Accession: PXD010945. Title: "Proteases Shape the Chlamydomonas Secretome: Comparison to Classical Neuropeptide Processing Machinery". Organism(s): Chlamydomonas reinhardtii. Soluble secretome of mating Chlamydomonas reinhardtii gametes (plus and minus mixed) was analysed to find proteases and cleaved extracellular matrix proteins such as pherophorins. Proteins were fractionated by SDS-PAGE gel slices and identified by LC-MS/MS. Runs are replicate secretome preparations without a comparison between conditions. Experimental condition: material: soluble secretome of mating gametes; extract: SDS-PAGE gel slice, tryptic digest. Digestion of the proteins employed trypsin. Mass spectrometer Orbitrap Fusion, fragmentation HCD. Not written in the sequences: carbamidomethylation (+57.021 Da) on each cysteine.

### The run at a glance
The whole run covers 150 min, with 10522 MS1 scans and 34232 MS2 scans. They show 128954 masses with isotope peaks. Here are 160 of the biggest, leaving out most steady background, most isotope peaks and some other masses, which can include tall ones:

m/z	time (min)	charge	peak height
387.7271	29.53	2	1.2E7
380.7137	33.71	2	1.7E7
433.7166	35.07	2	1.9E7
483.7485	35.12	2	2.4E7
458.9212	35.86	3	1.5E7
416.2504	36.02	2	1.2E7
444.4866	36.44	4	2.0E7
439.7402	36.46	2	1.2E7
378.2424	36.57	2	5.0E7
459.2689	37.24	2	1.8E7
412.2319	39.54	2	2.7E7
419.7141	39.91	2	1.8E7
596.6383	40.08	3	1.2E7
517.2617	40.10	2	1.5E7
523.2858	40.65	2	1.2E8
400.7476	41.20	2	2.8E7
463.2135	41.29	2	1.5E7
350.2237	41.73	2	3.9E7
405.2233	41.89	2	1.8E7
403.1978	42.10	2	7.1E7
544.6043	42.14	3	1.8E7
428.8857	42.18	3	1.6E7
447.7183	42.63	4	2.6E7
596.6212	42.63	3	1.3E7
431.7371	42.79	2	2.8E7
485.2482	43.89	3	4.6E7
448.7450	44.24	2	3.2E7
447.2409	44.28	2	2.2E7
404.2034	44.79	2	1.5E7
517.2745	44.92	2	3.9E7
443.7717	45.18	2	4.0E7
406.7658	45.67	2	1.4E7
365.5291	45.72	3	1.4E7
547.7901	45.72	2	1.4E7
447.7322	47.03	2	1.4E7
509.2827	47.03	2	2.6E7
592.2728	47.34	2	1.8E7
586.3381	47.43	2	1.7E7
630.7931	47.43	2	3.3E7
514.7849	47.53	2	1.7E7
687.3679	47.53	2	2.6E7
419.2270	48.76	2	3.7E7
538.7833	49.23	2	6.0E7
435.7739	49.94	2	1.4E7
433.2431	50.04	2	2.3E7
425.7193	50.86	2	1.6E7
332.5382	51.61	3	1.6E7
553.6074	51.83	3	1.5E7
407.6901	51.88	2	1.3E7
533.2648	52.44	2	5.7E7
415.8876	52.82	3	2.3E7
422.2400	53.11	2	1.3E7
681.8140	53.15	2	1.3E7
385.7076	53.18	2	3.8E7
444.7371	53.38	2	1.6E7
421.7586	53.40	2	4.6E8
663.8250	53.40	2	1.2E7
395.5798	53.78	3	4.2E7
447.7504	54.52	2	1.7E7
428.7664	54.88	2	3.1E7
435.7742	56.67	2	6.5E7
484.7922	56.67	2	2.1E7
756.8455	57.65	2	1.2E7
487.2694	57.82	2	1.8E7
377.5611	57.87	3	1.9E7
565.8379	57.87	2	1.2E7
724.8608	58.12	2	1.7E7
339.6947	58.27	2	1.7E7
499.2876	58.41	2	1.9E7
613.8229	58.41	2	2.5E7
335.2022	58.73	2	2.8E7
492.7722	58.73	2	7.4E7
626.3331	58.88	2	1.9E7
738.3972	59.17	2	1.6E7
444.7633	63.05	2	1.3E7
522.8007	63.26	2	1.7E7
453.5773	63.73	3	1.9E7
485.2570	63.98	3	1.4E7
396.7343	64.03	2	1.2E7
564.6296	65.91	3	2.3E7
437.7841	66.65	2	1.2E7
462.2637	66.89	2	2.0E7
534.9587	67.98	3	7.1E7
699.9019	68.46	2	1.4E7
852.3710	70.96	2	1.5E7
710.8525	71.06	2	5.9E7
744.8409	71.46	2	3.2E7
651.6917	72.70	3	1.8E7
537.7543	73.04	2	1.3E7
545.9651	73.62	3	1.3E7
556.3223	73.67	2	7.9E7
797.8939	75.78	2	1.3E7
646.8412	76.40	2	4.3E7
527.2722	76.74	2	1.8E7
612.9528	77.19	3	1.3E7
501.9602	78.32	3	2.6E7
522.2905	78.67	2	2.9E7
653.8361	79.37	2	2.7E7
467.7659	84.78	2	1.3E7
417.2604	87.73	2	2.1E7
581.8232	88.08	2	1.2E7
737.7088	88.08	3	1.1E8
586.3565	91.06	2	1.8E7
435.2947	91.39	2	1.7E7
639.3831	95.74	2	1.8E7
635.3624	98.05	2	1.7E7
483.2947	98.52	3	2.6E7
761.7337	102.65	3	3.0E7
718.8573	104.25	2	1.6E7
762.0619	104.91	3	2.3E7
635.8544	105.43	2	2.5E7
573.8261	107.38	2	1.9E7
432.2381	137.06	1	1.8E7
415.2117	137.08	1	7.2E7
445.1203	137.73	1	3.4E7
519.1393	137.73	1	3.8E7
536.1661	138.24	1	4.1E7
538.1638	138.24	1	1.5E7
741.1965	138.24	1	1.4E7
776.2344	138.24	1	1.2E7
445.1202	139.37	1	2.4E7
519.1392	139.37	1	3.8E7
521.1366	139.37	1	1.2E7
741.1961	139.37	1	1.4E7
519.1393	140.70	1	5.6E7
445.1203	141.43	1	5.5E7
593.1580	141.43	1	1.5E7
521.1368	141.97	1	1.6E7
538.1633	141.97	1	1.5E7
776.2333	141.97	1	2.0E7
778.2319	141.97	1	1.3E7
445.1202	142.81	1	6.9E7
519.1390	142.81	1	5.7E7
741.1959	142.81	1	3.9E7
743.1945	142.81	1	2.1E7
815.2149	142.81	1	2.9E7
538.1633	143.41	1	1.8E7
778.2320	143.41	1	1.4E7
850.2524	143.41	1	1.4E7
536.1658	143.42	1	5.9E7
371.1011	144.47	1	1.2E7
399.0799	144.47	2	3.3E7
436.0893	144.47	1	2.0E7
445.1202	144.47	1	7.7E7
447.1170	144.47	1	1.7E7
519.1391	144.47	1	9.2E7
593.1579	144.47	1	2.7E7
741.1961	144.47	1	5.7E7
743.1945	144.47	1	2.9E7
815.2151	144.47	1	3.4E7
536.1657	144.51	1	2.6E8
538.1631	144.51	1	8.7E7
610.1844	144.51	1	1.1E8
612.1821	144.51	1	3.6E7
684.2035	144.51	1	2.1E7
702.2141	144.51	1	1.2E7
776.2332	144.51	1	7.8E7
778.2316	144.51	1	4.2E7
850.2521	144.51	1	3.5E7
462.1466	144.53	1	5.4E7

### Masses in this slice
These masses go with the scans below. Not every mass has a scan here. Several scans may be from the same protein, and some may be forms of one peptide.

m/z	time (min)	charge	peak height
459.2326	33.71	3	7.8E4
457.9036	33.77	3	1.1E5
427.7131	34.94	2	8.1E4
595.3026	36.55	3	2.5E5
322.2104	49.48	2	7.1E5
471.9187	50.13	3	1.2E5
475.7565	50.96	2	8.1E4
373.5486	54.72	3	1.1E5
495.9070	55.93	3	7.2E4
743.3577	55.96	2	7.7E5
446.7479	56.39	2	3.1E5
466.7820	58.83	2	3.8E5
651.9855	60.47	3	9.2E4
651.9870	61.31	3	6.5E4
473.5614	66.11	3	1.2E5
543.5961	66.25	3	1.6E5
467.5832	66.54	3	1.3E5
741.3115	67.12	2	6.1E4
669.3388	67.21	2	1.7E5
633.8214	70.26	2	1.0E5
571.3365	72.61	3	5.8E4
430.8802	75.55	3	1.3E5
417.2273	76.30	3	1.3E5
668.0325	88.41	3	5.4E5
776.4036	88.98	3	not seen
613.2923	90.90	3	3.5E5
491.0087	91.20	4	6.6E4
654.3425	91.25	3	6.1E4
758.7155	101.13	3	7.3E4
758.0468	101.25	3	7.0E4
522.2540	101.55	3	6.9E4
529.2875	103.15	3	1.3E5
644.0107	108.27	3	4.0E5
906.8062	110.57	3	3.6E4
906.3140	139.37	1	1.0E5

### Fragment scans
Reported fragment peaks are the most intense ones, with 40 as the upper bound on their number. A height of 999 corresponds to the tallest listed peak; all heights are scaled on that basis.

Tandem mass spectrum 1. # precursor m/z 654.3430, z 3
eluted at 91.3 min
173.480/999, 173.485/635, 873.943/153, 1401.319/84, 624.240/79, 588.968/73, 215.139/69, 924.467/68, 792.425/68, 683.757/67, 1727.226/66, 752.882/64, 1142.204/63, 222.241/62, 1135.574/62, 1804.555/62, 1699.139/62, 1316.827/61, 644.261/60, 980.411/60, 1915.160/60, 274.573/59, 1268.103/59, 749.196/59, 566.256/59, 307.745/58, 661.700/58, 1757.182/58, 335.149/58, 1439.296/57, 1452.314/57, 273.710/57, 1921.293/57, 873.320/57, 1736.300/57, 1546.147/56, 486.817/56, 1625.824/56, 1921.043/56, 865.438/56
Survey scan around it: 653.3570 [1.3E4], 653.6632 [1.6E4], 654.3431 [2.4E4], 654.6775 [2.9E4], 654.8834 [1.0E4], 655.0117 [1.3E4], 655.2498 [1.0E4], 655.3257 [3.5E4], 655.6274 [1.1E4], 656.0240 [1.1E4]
Identified fragments: 566.256: y4 | 792.425: y6 | 752.882: y12^2+ | 873.943: y14^2+ | 924.467: y15^2+ | 215.139: b2
Candidate sequences: {"LTELANKHDFLIFEDR": "90%"}

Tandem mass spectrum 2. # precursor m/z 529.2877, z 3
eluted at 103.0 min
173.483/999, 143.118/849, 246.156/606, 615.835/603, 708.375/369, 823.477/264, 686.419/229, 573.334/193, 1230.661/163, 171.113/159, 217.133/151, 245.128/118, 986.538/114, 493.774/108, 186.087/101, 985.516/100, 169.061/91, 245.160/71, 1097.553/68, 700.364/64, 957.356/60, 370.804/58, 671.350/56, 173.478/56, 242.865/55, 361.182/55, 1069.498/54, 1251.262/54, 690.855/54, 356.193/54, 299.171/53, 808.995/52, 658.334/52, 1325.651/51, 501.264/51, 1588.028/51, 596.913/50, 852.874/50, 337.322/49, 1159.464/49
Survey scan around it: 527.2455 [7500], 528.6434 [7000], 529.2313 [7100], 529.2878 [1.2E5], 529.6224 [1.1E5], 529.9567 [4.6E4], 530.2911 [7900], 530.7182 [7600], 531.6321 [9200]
Identified fragments: 246.156: y2 | 361.182: y3 | 573.334: y5 | 686.419: y6 | 823.477: y7 | 986.538: y8 | 493.774: y8^2+ | 1230.661: y10 | 615.835: y10^2+ | 708.375: y12^2+ | 171.113: b2 | 356.193: b4 | 671.350: y11-17^2+ | 143.118: a2 | 186.087: internal-GQ | 217.133: internal-PF-28 | 245.128: internal-PF | 299.171: internal-IGQ | 658.334: internal-PFYHL
Candidate sequences: {"GIGQPFYHLLVDAR": "99%"}

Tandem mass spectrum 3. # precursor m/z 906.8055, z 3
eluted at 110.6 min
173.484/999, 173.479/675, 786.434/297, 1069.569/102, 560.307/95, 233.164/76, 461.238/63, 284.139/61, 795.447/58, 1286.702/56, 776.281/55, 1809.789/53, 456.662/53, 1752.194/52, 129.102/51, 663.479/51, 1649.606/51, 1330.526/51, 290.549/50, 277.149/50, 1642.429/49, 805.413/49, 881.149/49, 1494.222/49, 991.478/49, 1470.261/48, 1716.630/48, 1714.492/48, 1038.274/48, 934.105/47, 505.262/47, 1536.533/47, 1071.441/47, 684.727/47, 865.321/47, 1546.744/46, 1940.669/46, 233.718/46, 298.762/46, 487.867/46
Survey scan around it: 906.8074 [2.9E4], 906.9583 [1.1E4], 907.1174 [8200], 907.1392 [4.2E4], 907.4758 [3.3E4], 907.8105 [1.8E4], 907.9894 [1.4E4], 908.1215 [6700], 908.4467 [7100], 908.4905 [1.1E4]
Identified fragments: 505.262: y5 | 786.434: y8 | 1069.569: y10 | 461.238: b4 | 560.307: b5 | 129.102: y1-18 | 233.164: a2
Candidate sequences: {"IFEAVVTKPVDFTSDPWPAISEAAK": "60%"}

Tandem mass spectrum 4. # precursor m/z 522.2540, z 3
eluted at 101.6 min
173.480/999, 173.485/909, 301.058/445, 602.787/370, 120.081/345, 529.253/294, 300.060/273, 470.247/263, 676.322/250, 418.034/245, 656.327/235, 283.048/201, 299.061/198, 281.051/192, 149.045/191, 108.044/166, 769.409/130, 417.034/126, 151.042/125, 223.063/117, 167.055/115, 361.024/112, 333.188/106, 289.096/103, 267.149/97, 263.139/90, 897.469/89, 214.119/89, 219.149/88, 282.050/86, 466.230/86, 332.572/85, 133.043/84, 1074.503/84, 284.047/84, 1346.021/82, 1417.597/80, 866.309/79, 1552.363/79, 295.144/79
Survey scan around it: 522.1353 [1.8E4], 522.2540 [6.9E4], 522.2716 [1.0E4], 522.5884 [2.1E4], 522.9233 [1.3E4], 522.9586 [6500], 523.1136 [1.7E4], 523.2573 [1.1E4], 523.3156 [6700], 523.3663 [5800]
Identified fragments: 333.188: y3 | 470.247: y4 | 656.327: y5 | 769.409: y6 | 897.469: y7 | 529.253: y8^2+ | 602.787: y9^2+ | 676.322: y10^2+ | 214.119: b3 | 120.081: imm(F) | 133.043: imm(C(cam))
Candidate sequences: {"GGVFFCQLWHTGR": "99%"}

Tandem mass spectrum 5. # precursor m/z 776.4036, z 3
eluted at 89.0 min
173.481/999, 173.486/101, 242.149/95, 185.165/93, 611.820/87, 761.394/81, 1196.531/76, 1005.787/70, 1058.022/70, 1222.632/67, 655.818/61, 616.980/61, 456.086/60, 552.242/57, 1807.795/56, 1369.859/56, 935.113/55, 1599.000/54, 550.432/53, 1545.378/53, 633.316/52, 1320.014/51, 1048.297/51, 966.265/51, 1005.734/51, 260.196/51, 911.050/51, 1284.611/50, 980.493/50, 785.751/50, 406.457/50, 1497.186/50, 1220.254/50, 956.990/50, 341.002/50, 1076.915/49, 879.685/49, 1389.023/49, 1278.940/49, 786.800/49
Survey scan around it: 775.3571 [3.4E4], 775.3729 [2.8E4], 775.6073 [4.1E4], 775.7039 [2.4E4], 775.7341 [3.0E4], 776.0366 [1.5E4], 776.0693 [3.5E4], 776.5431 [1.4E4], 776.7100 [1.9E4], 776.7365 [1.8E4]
Identified fragments: 1222.632: y11 | 611.820: y11^2+ | 761.394: y14^2+ | 956.990: y17^2+ | 185.165: a2
Candidate sequences: {"IVEAEYVGIEPGPEHFGQVVR via the M+2 peak": "55%"}

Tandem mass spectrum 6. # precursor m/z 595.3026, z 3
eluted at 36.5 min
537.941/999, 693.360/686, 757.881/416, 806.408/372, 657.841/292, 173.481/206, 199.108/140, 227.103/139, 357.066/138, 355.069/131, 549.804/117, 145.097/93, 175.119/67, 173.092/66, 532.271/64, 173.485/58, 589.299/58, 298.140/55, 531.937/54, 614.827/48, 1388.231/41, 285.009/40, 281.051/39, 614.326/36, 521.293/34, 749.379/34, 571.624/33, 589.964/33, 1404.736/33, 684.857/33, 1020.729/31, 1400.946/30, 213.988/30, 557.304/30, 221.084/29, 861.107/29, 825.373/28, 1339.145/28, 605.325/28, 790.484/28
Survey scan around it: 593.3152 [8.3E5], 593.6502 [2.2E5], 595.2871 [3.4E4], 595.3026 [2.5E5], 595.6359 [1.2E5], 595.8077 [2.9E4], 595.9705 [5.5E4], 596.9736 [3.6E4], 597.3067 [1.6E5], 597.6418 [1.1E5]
Identified fragments: 175.119: y1 | 557.304: y5 | 521.293: y10^2+ | 549.804: y11^2+ | 614.326: y12^2+ | 657.841: y13^2+ | 693.360: y14^2+ | 757.881: y15^2+ | 806.408: y16^2+ | 537.941: y16^3+ | 571.624: y17^3+ | 173.092: b2 | 605.325: y12-18^2+ | 145.097: a2 | 589.299: parent-18^3+ | 199.108: internal-TP | 227.103: internal-PE | 298.140: internal-PEA | 614.827: y12^2+ iso1
Candidate sequences: {"ATPEASEGGATVRPVGER": "99%"}

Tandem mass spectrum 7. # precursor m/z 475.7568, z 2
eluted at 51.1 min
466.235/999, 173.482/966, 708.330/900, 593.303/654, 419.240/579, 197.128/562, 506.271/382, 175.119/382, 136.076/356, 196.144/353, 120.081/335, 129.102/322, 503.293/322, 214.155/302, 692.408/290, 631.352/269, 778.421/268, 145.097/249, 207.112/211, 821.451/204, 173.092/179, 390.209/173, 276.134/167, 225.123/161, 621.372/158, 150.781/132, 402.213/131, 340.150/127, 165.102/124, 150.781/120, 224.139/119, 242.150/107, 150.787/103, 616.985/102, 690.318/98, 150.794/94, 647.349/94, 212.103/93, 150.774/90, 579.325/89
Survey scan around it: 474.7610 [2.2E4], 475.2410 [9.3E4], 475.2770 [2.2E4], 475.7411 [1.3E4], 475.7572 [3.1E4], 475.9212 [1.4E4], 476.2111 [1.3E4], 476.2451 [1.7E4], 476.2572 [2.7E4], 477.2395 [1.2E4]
Identified fragments: 175.119: y1 | 390.209: y3 | 503.293: y4 | 631.352: y5 | 778.421: y6 | 173.092: b2 | 145.097: a2 | 120.081: imm(F)
Candidate sequences: {"TAFQLTNR": "99%"}

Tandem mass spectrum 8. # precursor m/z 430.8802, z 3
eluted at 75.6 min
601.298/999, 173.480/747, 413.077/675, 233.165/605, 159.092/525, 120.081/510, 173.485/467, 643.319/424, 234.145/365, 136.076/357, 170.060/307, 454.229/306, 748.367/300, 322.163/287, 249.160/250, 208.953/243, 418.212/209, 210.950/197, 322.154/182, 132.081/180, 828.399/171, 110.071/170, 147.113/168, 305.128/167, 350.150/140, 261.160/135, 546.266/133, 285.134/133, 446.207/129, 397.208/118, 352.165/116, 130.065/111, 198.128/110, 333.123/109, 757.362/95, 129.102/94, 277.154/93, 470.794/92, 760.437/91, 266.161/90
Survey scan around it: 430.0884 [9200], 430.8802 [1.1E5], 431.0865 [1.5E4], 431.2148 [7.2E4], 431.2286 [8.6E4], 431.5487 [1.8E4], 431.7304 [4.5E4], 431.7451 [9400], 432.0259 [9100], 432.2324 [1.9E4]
Identified fragments: 147.113: y1 | 546.266: y4 | 643.319: y5 | 322.163: y5^2+ | 757.362: y6 | 828.399: y7 | 350.150: b2 | 129.102: y1-18 | 266.161: y2-18 | 322.154: a2 | 110.071: imm(H) | 120.081: imm(F) | 136.076: imm(Y) | 159.092: imm(W)
Candidate sequences: {"WYLANPDFHK": "99%"}

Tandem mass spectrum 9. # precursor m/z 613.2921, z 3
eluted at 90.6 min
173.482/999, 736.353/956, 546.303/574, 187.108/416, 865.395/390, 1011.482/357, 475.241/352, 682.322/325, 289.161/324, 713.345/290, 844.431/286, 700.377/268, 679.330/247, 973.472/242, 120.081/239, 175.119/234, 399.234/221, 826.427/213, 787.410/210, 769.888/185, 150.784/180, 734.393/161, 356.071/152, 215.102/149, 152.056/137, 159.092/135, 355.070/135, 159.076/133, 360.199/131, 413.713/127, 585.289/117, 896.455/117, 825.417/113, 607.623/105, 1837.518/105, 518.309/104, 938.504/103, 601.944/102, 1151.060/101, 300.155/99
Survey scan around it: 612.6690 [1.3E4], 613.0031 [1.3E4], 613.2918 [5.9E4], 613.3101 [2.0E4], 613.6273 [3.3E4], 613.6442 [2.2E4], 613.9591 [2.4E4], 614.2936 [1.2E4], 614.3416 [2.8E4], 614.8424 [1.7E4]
Identified fragments: 175.119: y1 | 289.161: y2 | 475.241: y3 | 679.330: y5 | 736.353: y6 | 865.395: y7 | 399.234: b3 | 546.303: b4 | 700.377: b6 | 787.410: b7 | 844.431: b8 | 973.472: b9 | 682.322: b13^2+ | 826.427: b8-18 | 413.713: b8-18^2+ | 518.309: a4 | 120.081: imm(F) | 159.092: imm(W)
Candidate sequences: {"RLEFPGSGEEGGFWNR": "99%"}

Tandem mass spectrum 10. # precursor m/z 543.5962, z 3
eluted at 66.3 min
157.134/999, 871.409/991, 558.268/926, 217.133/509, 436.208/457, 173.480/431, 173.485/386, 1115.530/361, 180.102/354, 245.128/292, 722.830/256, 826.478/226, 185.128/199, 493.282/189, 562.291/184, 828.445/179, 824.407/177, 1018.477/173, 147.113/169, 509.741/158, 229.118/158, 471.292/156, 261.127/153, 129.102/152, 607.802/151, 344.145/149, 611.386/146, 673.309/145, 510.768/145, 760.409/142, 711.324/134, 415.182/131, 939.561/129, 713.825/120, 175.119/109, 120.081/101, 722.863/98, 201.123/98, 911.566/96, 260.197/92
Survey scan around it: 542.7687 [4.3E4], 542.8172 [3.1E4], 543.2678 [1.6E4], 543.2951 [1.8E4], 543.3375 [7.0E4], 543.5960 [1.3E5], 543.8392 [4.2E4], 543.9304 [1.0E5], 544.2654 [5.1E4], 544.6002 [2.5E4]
Identified fragments: 147.113: y1 | 673.309: y5 | 871.409: y7 | 436.208: y7^2+ | 1018.477: y8 | 509.741: y8^2+ | 1115.530: y9 | 558.268: y9^2+ | 607.802: y10^2+ | 722.830: y12^2+ | 185.128: b2 | 415.182: b4 | 129.102: y1-18 | 713.825: y12-18^2+ | 157.134: a2 | 201.123: internal-LD-28 | 217.133: internal-PF-28 | 229.118: internal-LD | 245.128: internal-PF | 344.145: internal-LDD | 120.081: imm(F)
Candidate sequences: {"ALDDVPFPTHTQCK": "99%"}

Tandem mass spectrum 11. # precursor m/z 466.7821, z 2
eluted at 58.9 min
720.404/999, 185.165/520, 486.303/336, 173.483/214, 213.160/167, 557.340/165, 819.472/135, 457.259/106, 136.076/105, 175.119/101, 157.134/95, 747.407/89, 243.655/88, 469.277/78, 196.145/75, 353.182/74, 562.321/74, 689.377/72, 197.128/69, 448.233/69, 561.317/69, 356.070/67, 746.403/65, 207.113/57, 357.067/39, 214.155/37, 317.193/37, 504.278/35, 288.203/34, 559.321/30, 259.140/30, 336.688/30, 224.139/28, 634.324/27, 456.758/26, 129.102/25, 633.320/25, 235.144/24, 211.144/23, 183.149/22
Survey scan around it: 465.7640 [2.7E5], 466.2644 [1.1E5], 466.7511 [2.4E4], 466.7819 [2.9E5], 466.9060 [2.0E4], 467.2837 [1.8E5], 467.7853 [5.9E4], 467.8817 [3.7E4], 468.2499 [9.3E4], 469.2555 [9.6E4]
Identified fragments: 175.119: y1 | 486.303: y4 | 243.655: y4^2+ | 557.340: y5 | 720.404: y6 | 819.472: y7 | 213.160: b2 | 259.140: y2-17 | 469.277: y4-17 | 235.144: y4-17^2+ | 185.165: a2 | 183.149: internal-PL-28 | 211.144: internal-PL | 136.076: imm(Y)
Candidate sequences: {"IVYAPLTR": "99%"}

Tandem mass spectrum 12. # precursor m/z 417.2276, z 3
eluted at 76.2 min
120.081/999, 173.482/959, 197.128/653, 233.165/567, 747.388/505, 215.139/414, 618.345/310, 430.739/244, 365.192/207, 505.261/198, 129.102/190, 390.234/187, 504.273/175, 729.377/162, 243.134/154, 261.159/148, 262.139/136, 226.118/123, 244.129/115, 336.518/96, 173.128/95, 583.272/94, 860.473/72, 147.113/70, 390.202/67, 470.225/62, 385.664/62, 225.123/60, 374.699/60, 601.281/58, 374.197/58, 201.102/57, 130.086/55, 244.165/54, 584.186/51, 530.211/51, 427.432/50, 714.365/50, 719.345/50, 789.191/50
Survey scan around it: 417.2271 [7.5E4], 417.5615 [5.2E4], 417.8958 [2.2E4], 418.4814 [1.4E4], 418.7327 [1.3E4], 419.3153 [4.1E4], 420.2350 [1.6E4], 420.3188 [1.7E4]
Identified fragments: 147.113: y1 | 262.139: y2 | 390.234: y3 | 505.261: y4 | 618.345: y5 | 747.388: y6 | 374.197: y6^2+ | 860.473: y7 | 430.739: y7^2+ | 504.273: y8^2+ | 336.518: y8^3+ | 243.134: b2 | 390.202: b3 | 129.102: y1-18 | 130.086: y1-17 | 244.129: y2-18 | 729.377: y6-18 | 365.192: y6-18^2+ | 225.123: b2-18 | 215.139: a2 | 233.165: internal-LF-28 | 261.159: internal-LF | 120.081: imm(F)
Candidate sequences: {"ELFLEIDKDK": "99%"}

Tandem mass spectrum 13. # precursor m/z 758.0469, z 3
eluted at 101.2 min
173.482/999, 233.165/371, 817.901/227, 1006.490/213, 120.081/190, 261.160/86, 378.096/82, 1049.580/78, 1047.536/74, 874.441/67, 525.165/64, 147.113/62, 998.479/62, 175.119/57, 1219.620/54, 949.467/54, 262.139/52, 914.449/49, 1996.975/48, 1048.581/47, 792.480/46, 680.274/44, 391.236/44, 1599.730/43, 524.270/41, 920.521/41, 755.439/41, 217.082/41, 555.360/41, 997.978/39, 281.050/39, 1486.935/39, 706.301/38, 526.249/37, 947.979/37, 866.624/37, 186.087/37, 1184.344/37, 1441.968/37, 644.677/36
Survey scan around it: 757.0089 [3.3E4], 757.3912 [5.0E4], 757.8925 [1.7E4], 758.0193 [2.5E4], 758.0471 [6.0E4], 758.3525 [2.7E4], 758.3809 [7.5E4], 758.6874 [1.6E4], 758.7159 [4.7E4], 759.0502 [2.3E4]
Identified fragments: 147.113: y1 | 262.139: y2 | 1047.536: y9 | 524.270: y9^2+ | 1219.620: y11 | 1006.490: y18^2+ | 261.160: b2 | 997.978: y18-17^2+ | 233.165: a2 | 526.249: internal-PEALD | 120.081: imm(F) | 998.479: y18-17^2+ iso1
Candidate sequences: {"FINADNQHLATPEALDFIDK": "90%"}

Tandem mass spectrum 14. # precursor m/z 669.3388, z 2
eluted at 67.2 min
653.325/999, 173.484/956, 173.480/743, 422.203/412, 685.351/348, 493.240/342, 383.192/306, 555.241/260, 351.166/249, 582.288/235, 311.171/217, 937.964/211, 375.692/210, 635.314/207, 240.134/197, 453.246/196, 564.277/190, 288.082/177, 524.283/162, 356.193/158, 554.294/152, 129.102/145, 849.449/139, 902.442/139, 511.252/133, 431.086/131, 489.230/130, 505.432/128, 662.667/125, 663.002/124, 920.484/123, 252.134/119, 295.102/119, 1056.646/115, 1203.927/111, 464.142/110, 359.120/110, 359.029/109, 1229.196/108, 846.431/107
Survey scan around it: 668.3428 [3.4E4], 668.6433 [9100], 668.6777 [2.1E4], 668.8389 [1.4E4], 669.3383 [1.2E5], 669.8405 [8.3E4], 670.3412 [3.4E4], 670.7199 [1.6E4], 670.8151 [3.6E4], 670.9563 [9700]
Identified fragments: 489.230: y5 | 685.351: y7 | 511.252: b6 | 582.288: b7 | 653.325: b8 | 849.449: b10 | 920.484: b11 | 351.166: b4-18 | 422.203: b5-18 | 493.240: b6-18 | 564.277: b7-18 | 635.314: b8-18 | 554.294: a7 | 240.134: internal-PAA | 311.171: internal-PAAA | 383.192: internal-PVAD | 453.246: internal-PAAAAA
Candidate sequences: {"EPAAAAAAPVADGNL": "90%"}

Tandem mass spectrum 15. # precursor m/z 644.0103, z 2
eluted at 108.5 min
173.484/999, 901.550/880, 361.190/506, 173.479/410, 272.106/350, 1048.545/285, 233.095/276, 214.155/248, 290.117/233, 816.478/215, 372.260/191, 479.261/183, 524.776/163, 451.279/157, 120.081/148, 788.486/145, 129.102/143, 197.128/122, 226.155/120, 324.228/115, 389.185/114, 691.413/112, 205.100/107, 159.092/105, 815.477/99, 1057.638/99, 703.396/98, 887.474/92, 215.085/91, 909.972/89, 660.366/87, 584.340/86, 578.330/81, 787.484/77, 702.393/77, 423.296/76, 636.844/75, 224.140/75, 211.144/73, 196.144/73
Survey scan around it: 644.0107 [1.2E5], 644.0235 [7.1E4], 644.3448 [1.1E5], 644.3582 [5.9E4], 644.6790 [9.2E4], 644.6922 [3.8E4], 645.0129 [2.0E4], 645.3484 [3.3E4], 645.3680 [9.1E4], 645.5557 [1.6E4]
Identified fragments: no ion series assigned
Candidate sequences: no peptide assigned

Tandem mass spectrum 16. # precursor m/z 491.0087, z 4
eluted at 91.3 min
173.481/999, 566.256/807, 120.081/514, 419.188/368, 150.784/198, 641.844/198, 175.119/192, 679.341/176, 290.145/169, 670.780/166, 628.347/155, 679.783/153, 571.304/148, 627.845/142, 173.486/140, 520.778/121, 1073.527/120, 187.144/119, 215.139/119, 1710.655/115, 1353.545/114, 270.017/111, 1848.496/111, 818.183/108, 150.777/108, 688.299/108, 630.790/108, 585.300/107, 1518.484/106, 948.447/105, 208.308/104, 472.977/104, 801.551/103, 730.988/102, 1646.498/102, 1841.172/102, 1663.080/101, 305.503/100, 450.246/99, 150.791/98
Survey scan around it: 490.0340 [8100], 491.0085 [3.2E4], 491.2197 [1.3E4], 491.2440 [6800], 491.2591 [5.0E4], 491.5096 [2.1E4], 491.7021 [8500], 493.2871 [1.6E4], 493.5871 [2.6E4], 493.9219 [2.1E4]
Identified fragments: 175.119: y1 | 290.145: y2 | 419.188: y3 | 566.256: y4 | 679.341: y5 | 215.139: b2 | 585.300: b10^2+ | 641.844: b11^2+ | 187.144: a2 | 120.081: imm(F)
Candidate sequences: {"LTELANKHDFLIFEDR": "90%"}

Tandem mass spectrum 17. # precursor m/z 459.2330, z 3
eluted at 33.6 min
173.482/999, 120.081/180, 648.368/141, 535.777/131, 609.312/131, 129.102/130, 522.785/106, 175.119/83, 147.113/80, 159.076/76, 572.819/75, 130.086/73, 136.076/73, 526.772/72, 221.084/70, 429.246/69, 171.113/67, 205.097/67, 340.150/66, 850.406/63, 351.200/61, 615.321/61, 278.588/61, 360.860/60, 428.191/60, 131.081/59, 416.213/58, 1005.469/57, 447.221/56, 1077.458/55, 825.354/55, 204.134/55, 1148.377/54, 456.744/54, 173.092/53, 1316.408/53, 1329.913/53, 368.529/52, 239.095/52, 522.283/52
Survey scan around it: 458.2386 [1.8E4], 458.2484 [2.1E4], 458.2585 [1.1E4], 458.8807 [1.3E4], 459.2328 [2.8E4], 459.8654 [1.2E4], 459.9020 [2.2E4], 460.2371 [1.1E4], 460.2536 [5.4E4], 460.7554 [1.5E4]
Identified fragments: 147.113: y1 | 648.368: y6 | 456.744: y8^2+ | 535.777: y10^2+ | 609.312: y11^2+ | 159.076: b2 | 129.102: y1-18 | 130.086: y1-17 | 526.772: y10-18^2+ | 131.081: a2 | 120.081: imm(F) | 136.076: imm(Y)
Candidate sequences: {"GTFGTTYSATNKK": "90%"}

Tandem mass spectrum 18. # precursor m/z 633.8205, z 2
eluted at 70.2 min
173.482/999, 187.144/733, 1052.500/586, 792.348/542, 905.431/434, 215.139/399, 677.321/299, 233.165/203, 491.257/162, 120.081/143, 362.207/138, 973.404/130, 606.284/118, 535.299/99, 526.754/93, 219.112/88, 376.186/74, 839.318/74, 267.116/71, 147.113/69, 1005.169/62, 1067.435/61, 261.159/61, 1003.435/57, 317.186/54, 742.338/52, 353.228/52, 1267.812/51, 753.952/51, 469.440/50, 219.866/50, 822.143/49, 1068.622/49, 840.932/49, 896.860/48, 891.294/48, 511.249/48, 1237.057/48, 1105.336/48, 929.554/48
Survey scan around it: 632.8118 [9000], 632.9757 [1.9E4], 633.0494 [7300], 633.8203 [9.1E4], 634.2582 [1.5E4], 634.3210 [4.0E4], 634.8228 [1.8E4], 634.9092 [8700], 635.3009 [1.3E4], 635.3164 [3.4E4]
Identified fragments: 491.257: y4 | 606.284: y5 | 677.321: y6 | 792.348: y7 | 905.431: y8 | 1052.500: y9 | 526.754: y9^2+ | 215.139: b2 | 362.207: b3 | 187.144: a2 | 233.165: internal-LF-28 | 261.159: internal-LF | 376.186: internal-FLD | 120.081: imm(F)
Candidate sequences: {"TLFLDADQTSR": "99%"}

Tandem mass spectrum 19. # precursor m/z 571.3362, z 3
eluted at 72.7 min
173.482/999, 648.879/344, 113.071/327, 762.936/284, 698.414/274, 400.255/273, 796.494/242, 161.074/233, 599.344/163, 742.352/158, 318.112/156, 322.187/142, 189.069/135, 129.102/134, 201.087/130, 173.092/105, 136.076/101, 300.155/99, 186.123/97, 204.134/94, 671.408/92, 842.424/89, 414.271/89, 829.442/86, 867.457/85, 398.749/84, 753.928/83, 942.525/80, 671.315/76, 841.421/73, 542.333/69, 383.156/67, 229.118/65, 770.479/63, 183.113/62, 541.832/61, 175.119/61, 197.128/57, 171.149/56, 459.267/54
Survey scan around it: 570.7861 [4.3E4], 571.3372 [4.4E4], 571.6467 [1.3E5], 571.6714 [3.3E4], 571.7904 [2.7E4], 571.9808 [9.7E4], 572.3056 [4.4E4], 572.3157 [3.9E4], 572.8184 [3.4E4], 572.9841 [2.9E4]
Identified fragments: 414.271: y4 | 671.408: y7 | 770.479: y8 | 829.442: b9 | 942.525: b10 | 129.102: y1-18
Candidate sequences: {"KVGEAGTSVLVASVPVAK": "60%"}

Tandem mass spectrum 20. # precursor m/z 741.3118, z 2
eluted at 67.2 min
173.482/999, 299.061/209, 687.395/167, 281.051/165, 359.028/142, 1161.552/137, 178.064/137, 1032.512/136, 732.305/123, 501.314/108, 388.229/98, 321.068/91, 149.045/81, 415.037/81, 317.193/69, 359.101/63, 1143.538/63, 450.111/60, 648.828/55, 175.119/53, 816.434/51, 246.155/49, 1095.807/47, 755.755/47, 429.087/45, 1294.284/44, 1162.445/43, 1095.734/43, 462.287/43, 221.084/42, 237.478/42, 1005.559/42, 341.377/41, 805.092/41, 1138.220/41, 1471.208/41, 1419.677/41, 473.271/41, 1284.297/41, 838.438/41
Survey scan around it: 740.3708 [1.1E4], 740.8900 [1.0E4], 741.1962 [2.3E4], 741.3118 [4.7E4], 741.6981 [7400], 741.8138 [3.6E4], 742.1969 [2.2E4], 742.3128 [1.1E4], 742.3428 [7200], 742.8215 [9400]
Identified fragments: 175.119: y1 | 246.155: y2 | 317.193: y3 | 388.229: y4 | 501.314: y5 | 687.395: y6 | 816.434: y7 | 1032.512: y9 | 1161.552: y10 | 321.068: b2 | 450.111: b3 | 1143.538: y10-18 | 732.305: parent-18^2+
Candidate sequences: {"CCESEEWIAAAR": "99%"}

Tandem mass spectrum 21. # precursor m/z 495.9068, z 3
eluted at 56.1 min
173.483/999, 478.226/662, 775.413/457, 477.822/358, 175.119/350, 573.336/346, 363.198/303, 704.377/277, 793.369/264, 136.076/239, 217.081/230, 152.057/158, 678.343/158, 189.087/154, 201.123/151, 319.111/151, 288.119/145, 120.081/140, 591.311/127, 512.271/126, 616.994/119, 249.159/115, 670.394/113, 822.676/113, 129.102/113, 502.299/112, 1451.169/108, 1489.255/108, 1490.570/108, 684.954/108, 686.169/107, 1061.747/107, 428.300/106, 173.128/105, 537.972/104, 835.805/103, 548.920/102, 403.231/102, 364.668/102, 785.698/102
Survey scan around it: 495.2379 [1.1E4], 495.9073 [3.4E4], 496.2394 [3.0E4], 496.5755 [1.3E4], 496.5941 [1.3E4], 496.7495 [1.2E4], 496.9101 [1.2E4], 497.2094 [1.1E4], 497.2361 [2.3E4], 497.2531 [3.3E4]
Identified fragments: 175.119: y1 | 363.198: y3 | 478.226: y4 | 591.311: y5 | 678.343: y6 | 793.369: y7 | 249.159: a2 | 136.076: imm(Y)
Candidate sequences: {"IYSETVDSIDTSR": "98%"}

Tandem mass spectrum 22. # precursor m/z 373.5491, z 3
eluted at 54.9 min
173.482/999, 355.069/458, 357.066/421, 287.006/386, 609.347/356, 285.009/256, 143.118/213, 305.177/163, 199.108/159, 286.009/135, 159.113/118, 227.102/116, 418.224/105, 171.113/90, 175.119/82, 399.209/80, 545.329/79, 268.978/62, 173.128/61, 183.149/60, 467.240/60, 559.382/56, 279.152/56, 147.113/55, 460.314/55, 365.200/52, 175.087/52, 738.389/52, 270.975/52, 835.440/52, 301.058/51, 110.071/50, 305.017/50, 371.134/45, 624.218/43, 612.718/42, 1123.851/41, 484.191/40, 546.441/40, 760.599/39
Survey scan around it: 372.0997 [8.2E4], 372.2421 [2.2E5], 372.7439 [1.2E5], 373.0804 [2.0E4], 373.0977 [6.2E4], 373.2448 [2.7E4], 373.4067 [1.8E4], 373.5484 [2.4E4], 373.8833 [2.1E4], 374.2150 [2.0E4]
Identified fragments: 175.119: y1 | 399.209: y3 | 609.347: y5 | 305.177: y5^2+ | 738.389: y6 | 835.440: y7 | 418.224: y7^2+ | 279.152: y7^3+ | 171.113: b2 | 143.118: a2 | 110.071: imm(H)
Candidate sequences: {"AVLPEPLHSR": "99%"}

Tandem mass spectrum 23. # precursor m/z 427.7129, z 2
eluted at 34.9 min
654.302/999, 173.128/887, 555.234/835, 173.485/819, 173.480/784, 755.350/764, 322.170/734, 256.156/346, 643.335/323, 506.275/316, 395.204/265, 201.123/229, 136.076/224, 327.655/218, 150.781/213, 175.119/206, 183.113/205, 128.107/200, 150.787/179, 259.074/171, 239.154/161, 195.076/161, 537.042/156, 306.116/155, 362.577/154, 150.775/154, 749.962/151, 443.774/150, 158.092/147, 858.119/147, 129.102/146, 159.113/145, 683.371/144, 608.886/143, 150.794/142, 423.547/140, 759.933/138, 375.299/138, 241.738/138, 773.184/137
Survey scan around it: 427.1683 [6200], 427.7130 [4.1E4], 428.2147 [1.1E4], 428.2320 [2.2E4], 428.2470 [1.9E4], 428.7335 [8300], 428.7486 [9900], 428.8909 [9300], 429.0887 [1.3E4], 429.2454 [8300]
Identified fragments: 175.119: y1 | 395.204: y3 | 555.234: y4 | 654.302: y5 | 327.655: y5^2+ | 755.350: y6 | 201.123: b2 | 158.092: y1-17 | 183.113: b2-18 | 173.128: a2 | 136.076: imm(Y)
Candidate sequences: {"VTVCGYR": "99%"}

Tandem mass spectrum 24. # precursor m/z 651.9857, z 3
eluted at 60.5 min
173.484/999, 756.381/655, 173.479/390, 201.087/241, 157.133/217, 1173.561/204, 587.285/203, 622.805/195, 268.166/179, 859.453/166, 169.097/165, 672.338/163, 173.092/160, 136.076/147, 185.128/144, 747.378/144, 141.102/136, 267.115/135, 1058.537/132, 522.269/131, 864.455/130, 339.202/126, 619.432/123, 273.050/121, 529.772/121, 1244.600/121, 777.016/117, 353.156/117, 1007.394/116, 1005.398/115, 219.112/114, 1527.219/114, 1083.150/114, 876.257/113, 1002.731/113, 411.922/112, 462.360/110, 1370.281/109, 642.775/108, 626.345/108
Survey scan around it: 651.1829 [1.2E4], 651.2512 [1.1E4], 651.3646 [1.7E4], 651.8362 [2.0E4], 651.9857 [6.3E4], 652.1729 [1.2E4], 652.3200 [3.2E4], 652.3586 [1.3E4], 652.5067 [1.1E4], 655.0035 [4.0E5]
Identified fragments: 864.455: y8 | 1058.537: y10 | 529.772: y10^2+ | 1173.561: y11 | 587.285: y11^2+ | 1244.600: y12 | 622.805: y12^2+ | 672.338: y13^2+ | 756.381: y15^2+ | 201.087: b2 | 747.378: y15-18^2+ | 173.092: a2 | 268.166: internal-PAV | 339.202: internal-APAV | 136.076: imm(Y)
Candidate sequences: {"AENGAPAVAN[Deamidated]GHADLVAYGR": "90%"}

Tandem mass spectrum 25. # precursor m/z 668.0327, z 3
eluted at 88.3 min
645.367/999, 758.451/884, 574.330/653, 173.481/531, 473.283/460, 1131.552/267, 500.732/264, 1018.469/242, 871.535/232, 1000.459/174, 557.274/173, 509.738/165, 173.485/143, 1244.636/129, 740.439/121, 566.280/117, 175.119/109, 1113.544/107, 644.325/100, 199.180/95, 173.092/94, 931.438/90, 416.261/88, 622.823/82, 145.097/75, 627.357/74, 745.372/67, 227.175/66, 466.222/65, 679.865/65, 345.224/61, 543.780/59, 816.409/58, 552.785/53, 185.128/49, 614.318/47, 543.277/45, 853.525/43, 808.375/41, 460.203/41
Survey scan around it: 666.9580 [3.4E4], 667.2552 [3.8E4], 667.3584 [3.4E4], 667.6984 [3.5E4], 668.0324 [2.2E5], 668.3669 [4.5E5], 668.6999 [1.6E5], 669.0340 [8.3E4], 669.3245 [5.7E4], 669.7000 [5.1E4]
Identified fragments: 175.119: y1 | 345.224: y3 | 416.261: y4 | 473.283: y5 | 574.330: y6 | 645.367: y7 | 758.451: y8 | 871.535: y9 | 173.092: b2 | 644.325: b6 | 745.372: b7 | 816.409: b8 | 931.438: b9 | 466.222: b9^2+ | 1018.469: b10 | 509.738: b10^2+ | 1131.552: b11 | 566.280: b11^2+ | 1244.636: b12 | 622.823: b12^2+ | 627.357: y7-18 | 740.439: y8-18 | 853.525: y9-18 | 1000.459: b10-18 | 500.732: b10-18^2+ | 1113.544: b11-18 | 557.274: b11-18^2+ | 145.097: a2 | 185.128: internal-IA | 199.180: internal-LI-28 | 227.175: internal-LI
Candidate sequences: {"TADKEVTADSLIIATGAVAR": "99%"}

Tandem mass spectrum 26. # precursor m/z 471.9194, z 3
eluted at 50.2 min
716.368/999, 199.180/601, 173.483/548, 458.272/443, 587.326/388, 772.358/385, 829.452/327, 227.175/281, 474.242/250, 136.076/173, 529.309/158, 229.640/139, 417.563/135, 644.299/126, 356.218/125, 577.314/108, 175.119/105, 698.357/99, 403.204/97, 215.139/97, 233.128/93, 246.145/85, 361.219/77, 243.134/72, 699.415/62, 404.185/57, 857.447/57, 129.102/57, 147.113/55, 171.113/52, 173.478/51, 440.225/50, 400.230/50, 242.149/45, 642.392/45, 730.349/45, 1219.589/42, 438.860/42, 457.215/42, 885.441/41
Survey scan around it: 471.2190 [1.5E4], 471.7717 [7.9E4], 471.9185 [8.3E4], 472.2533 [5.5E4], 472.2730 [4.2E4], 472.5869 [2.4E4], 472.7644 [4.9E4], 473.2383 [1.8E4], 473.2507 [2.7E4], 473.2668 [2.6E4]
Identified fragments: 175.119: y1 | 361.219: y3 | 458.272: y4 | 229.640: y4^2+ | 529.309: y5 | 642.392: y6 | 699.415: y7 | 644.299: b6 | 772.358: b8 | 885.441: b9 | 857.447: a9 | 242.149: internal-AGL
Candidate sequences: {"SRLDGDAGLAPSVR": "99%"}
Probable co-eluting peptide: ILELANNR (2+), giving 227.175: b2 | 356.218: b3 | 403.204: y3 | 474.242: y4 | 587.326: y5 | 716.368: y6 | 829.452: y7

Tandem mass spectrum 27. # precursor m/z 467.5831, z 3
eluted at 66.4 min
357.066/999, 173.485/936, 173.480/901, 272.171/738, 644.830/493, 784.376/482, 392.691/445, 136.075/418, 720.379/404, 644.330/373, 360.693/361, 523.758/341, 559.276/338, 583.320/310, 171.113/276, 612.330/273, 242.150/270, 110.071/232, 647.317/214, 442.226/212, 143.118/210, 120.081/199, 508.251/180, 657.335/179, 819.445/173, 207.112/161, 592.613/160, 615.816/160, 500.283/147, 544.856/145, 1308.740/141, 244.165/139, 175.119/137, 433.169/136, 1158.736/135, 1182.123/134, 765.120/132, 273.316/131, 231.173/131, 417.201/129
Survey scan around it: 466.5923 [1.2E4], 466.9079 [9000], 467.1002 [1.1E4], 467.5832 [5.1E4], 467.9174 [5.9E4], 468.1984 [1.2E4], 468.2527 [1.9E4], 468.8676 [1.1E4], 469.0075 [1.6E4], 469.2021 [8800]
Identified fragments: 175.119: y1 | 272.171: y2 | 500.283: y4 | 647.317: y5 | 784.376: y6 | 392.691: y6^2+ | 442.226: y7^2+ | 523.758: y8^2+ | 559.276: y9^2+ | 615.816: y10^2+ | 644.330: y11^2+ | 171.113: b2 | 583.320: y5-64 | 720.379: y6-64 | 360.693: y6-64^2+ | 819.445: y7-64 | 612.330: y11-64^2+ | 143.118: a2 | 242.150: internal-GLA | 110.071: imm(H) | 136.075: imm(Y) | 644.830: y11^2+ iso1
Candidate sequences: {"LGLAYVHM[Oxidation]VEPR": "99%"}

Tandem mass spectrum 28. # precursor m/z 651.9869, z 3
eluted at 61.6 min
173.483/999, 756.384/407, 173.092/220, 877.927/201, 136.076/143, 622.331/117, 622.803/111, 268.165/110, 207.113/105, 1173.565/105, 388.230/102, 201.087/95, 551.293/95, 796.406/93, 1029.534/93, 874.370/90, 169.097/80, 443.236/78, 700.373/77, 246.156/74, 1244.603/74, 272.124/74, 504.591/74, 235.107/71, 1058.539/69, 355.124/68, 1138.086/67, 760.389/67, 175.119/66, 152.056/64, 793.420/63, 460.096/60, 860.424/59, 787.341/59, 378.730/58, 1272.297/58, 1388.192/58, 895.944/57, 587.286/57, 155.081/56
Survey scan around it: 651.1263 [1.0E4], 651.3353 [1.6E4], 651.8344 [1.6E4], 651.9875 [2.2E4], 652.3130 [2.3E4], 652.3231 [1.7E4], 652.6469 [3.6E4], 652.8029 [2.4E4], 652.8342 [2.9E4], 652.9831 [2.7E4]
The same precursor as scan 24. Recurring here: scan 24's b2, y10, y11, y11^2+, y12, y12^2+ and y15^2+.
Identified fragments: 175.119: y1 | 793.420: y7 | 1058.539: y10 | 1173.565: y11 | 587.286: y11^2+ | 1244.603: y12 | 622.803: y12^2+ | 756.384: y15^2+ | 201.087: b2 | 355.124: b4-17 | 173.092: a2 | 268.165: internal-PAV | 136.076: imm(Y)
Candidate sequences: {"AENGAPAVAN[Deamidated]GHADLVAYGR": "90%"}

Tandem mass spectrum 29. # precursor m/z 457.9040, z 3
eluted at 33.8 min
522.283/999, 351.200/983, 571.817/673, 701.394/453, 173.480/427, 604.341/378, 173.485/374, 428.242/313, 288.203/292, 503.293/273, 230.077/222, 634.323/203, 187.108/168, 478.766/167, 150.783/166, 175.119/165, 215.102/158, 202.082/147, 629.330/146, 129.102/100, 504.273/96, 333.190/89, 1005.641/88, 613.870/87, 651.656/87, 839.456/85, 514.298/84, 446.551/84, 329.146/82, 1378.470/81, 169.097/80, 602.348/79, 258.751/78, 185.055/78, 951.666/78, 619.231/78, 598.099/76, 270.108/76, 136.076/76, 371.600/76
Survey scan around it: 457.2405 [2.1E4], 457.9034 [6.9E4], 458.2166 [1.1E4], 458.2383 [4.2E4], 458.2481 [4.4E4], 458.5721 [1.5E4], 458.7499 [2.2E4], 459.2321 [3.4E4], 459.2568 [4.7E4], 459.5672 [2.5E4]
Identified fragments: 175.119: y1 | 288.203: y2 | 514.298: y4 | 428.242: y8^2+ | 478.766: y9^2+ | 522.283: y10^2+ | 571.817: y11^2+ | 629.330: y12^2+ | 230.077: b2 | 329.146: b3 | 202.082: a2
Candidate sequences: {"NDVSTGGARPELR": "99%"}

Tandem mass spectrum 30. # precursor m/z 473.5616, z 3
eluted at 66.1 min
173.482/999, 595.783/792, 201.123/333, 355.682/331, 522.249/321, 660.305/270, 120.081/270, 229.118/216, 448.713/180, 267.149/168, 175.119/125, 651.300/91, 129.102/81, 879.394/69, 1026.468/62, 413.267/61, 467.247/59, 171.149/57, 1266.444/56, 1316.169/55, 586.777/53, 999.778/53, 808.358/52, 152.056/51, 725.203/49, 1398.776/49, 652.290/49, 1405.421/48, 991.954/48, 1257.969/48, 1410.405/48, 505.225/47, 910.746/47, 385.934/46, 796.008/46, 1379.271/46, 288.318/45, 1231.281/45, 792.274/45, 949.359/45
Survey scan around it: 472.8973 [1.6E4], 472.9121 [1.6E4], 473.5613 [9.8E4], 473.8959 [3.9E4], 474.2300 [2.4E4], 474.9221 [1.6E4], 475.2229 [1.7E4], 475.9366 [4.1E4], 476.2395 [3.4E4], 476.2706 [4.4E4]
Identified fragments: 175.119: y1 | 355.682: y5^2+ | 448.713: y7^2+ | 522.249: y8^2+ | 595.783: y9^2+ | 660.305: y10^2+ | 229.118: b2 | 808.358: y6-17 | 879.394: y7-17 | 1026.468: y8-17 | 586.777: y9-18^2+ | 651.300: y10-18^2+ | 201.123: a2 | 120.081: imm(F)
Candidate sequences: {"VEFFADESYRR": "99%"}

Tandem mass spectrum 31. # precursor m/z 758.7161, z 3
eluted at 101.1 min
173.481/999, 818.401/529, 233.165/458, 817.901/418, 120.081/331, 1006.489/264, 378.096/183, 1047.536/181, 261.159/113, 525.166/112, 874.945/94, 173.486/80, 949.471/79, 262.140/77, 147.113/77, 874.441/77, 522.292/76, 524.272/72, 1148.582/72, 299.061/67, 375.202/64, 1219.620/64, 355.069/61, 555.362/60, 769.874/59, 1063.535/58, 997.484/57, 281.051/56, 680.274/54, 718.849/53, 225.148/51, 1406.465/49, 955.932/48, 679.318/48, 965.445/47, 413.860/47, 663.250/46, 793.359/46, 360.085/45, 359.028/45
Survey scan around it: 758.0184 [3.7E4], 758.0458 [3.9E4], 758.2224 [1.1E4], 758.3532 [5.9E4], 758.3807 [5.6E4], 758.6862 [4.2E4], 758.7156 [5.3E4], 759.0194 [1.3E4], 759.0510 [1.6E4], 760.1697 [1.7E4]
Identified fragments: 147.113: y1 | 262.140: y2 | 522.292: y4 | 1047.536: y9 | 524.272: y9^2+ | 1148.582: y10 | 1219.620: y11 | 1006.489: y18^2+ | 261.159: b2 | 375.202: b3 | 997.484: b18-17^2+ | 233.165: a2 | 120.081: imm(F)
Candidate sequences: {"FINADNQHLATPEALDFIDK via the M+2 peak": "99%"}

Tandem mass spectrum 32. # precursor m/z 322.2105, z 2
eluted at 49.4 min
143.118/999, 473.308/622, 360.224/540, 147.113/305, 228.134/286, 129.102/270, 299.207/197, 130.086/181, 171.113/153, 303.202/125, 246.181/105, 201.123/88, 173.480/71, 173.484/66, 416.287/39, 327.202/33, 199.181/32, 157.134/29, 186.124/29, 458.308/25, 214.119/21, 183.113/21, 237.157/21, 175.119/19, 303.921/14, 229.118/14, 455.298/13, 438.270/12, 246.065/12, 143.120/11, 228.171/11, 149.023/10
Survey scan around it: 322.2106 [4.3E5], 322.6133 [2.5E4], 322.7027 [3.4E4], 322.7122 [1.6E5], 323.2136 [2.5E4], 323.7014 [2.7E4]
Identified fragments: 147.113: y1 | 246.181: y2 | 303.202: y3 | 360.224: y4 | 473.308: y5 | 237.157: y5^2+ | 171.113: b2 | 129.102: y1-18 | 130.086: y1-17 | 228.171: y2-18 | 143.118: a2 | 214.119: internal-GGV | 228.134: internal-LGG | 327.202: internal-LGGV
Candidate sequences: {"GLLGGVK": "90%"}

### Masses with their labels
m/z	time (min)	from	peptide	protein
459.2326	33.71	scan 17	GTFGTTYSATNKK	Uncharacterized protein (A8IPQ9)
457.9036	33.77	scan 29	NDVSTGGARPELR	tRNA ligase phosphodiesterase domain-containing protein (A0A2K3DLH3)
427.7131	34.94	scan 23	VTVCGYR	Peptidase M11 gametolysin domain-containing protein (A0A2K3DRV8)
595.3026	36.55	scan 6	ATPEASEGGATVRPVGER	UVR domain-containing protein (A0A2K3E3A4)
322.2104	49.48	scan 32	GLLGGVK	Thioredoxin reductase (A0A2K3DLM9)
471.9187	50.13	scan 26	SRLDGDAGLAPSVR	Peptidase M11 gametolysin domain-containing protein (A0A2K3DRV8)
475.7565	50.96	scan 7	TAFQLTNR	NADH:flavin oxidoreductase/NADH oxidase N-terminal domain-containing protein (A8JBW0)
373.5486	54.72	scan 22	AVLPEPLHSR	tRNA ligase phosphodiesterase domain-containing protein (A0A2K3DLH3)
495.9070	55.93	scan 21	IYSETVDSIDTSR	Thioredoxin reductase (A0A2K3DLM9)
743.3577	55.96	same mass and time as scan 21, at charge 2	IYSETVDSIDTSR	Thioredoxin reductase (A0A2K3DLM9)
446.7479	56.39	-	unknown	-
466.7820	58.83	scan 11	IVYAPLTR	NADH:flavin oxidoreductase/NADH oxidase N-terminal domain-containing protein (A8JBW0)
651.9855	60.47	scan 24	AENGAPAVAN[Deamidated]GHADLVAYGR	NADH:flavin oxidoreductase/NADH oxidase N-terminal domain-containing protein (A8JBW0)
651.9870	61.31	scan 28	AENGAPAVAN[Deamidated]GHADLVAYGR	NADH:flavin oxidoreductase/NADH oxidase N-terminal domain-containing protein (A8JBW0)
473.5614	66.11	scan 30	VEFFADESYRR	Pherophorin domain-containing protein (A0A2K3DQU3)
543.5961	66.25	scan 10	ALDDVPFPTHTQCK	Pherophorin domain-containing protein (A0A2K3DQU3)
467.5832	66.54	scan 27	LGLAYVHM[Oxidation]VEPR	NADH:flavin oxidoreductase/NADH oxidase N-terminal domain-containing protein (A8JBW0)
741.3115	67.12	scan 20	CCESEEWIAAAR	UVR domain-containing protein (A0A2K3E3A4)
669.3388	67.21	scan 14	EPAAAAAAPVADGNL	Thioredoxin reductase (A0A2K3DLM9)
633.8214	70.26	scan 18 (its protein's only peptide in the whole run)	TLFLDADQTSR	Methyltransferase type 11 domain-containing protein (A0A2K3DW21) (rests on one peptide)
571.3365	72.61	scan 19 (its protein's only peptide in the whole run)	KVGEAGTSVLVASVPVAK (uncertain)	Endoplasmic reticulum resident protein 29 C-terminal domain-containing protein (A0A2K3E246), if the peptide is right (rests on one peptide)
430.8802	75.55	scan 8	WYLANPDFHK	NADH:flavin oxidoreductase/NADH oxidase N-terminal domain-containing protein (A8JBW0)
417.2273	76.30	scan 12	ELFLEIDKDK	Uncharacterized protein (A8IPQ9)
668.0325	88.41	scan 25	TADKEVTADSLIIATGAVAR	Thioredoxin reductase (A0A2K3DLM9)
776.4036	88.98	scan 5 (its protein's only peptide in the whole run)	IVEAEYVGIEPGPEHFGQVVR via the M+2 peak (uncertain)	Methyltransferase type 11 domain-containing protein (A0A2K3DW21), if the peptide is right (rests on one peptide)
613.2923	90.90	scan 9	RLEFPGSGEEGGFWNR	Thioredoxin reductase (A0A2K3DLM9)
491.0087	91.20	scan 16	LTELANKHDFLIFEDR	Uridine 5'-monophosphate synthase (A0A2K3E7W9)
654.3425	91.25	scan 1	LTELANKHDFLIFEDR	Uridine 5'-monophosphate synthase (A0A2K3E7W9)
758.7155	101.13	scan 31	FINADNQHLATPEALDFIDK via the M+2 peak	non-specific serine/threonine protein kinase (A8JF80)
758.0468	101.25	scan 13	FINADNQHLATPEALDFIDK	non-specific serine/threonine protein kinase (A8JF80)
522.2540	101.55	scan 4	GGVFFCQLWHTGR	NADH:flavin oxidoreductase/NADH oxidase N-terminal domain-containing protein (A8JBW0)
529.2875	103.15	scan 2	GIGQPFYHLLVDAR	UVR domain-containing protein (A0A2K3E3A4)
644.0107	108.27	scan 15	unknown	-
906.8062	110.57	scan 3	IFEAVVTKPVDFTSDPWPAISEAAK (uncertain)	Uncharacterized protein (A8IPQ9), if the peptide is right
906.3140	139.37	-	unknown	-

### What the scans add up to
- Scans 2, 6 and 20: 3 peptides of UVR domain-containing protein (CHLRE_02g113700v5, A0A2K3E3A4). These scans cover residues 3-20, 175-186 and 193-206 of its 299 residues.
- Scans 4, 7, 8, 11, 24, 27 and 28: 6 peptides of NADH:flavin oxidoreductase/NADH oxidase N-terminal domain-containing protein (CHLRE_03g210513v5, A8JBW0). These scans cover residues 74-89, 155-167, 323-334 and 366-395 of its 435 residues.
- Scans 9, 14, 21, 25 and 32: 5 peptides of Thioredoxin reductase (CHLRE_07g355600v5, A0A2K3DLM9). These scans cover residues 85-97, 104-139, 224-230 and 332-346 of its 346 residues.
- Scans 10 and 30: 2 peptides of Pherophorin domain-containing protein (CHLRE_06g299150v5, A0A2K3DQU3). These scans cover residues 404-417 and 473-483 of its 572 residues.
- Scans 12 and 17: 2 peptides of Uncharacterized protein (CHLRE_17g705000v5, A8IPQ9). These scans cover residues 180-192 and 479-488 of its 613 residues. Scan 3 may belong here too.
- Scans 22 and 29: 2 peptides of tRNA ligase phosphodiesterase domain-containing protein (CHLRE_07g352800v5, A0A2K3DLH3). These scans cover residues 1246-1255 and 1269-1281 of its 1396 residues.
- Scans 23 and 26: 2 peptides of Peptidase M11 gametolysin domain-containing protein (CHLRE_05g232600v5, A0A2K3DRV8). These scans cover residues 429-442 and 517-523 of its 554 residues.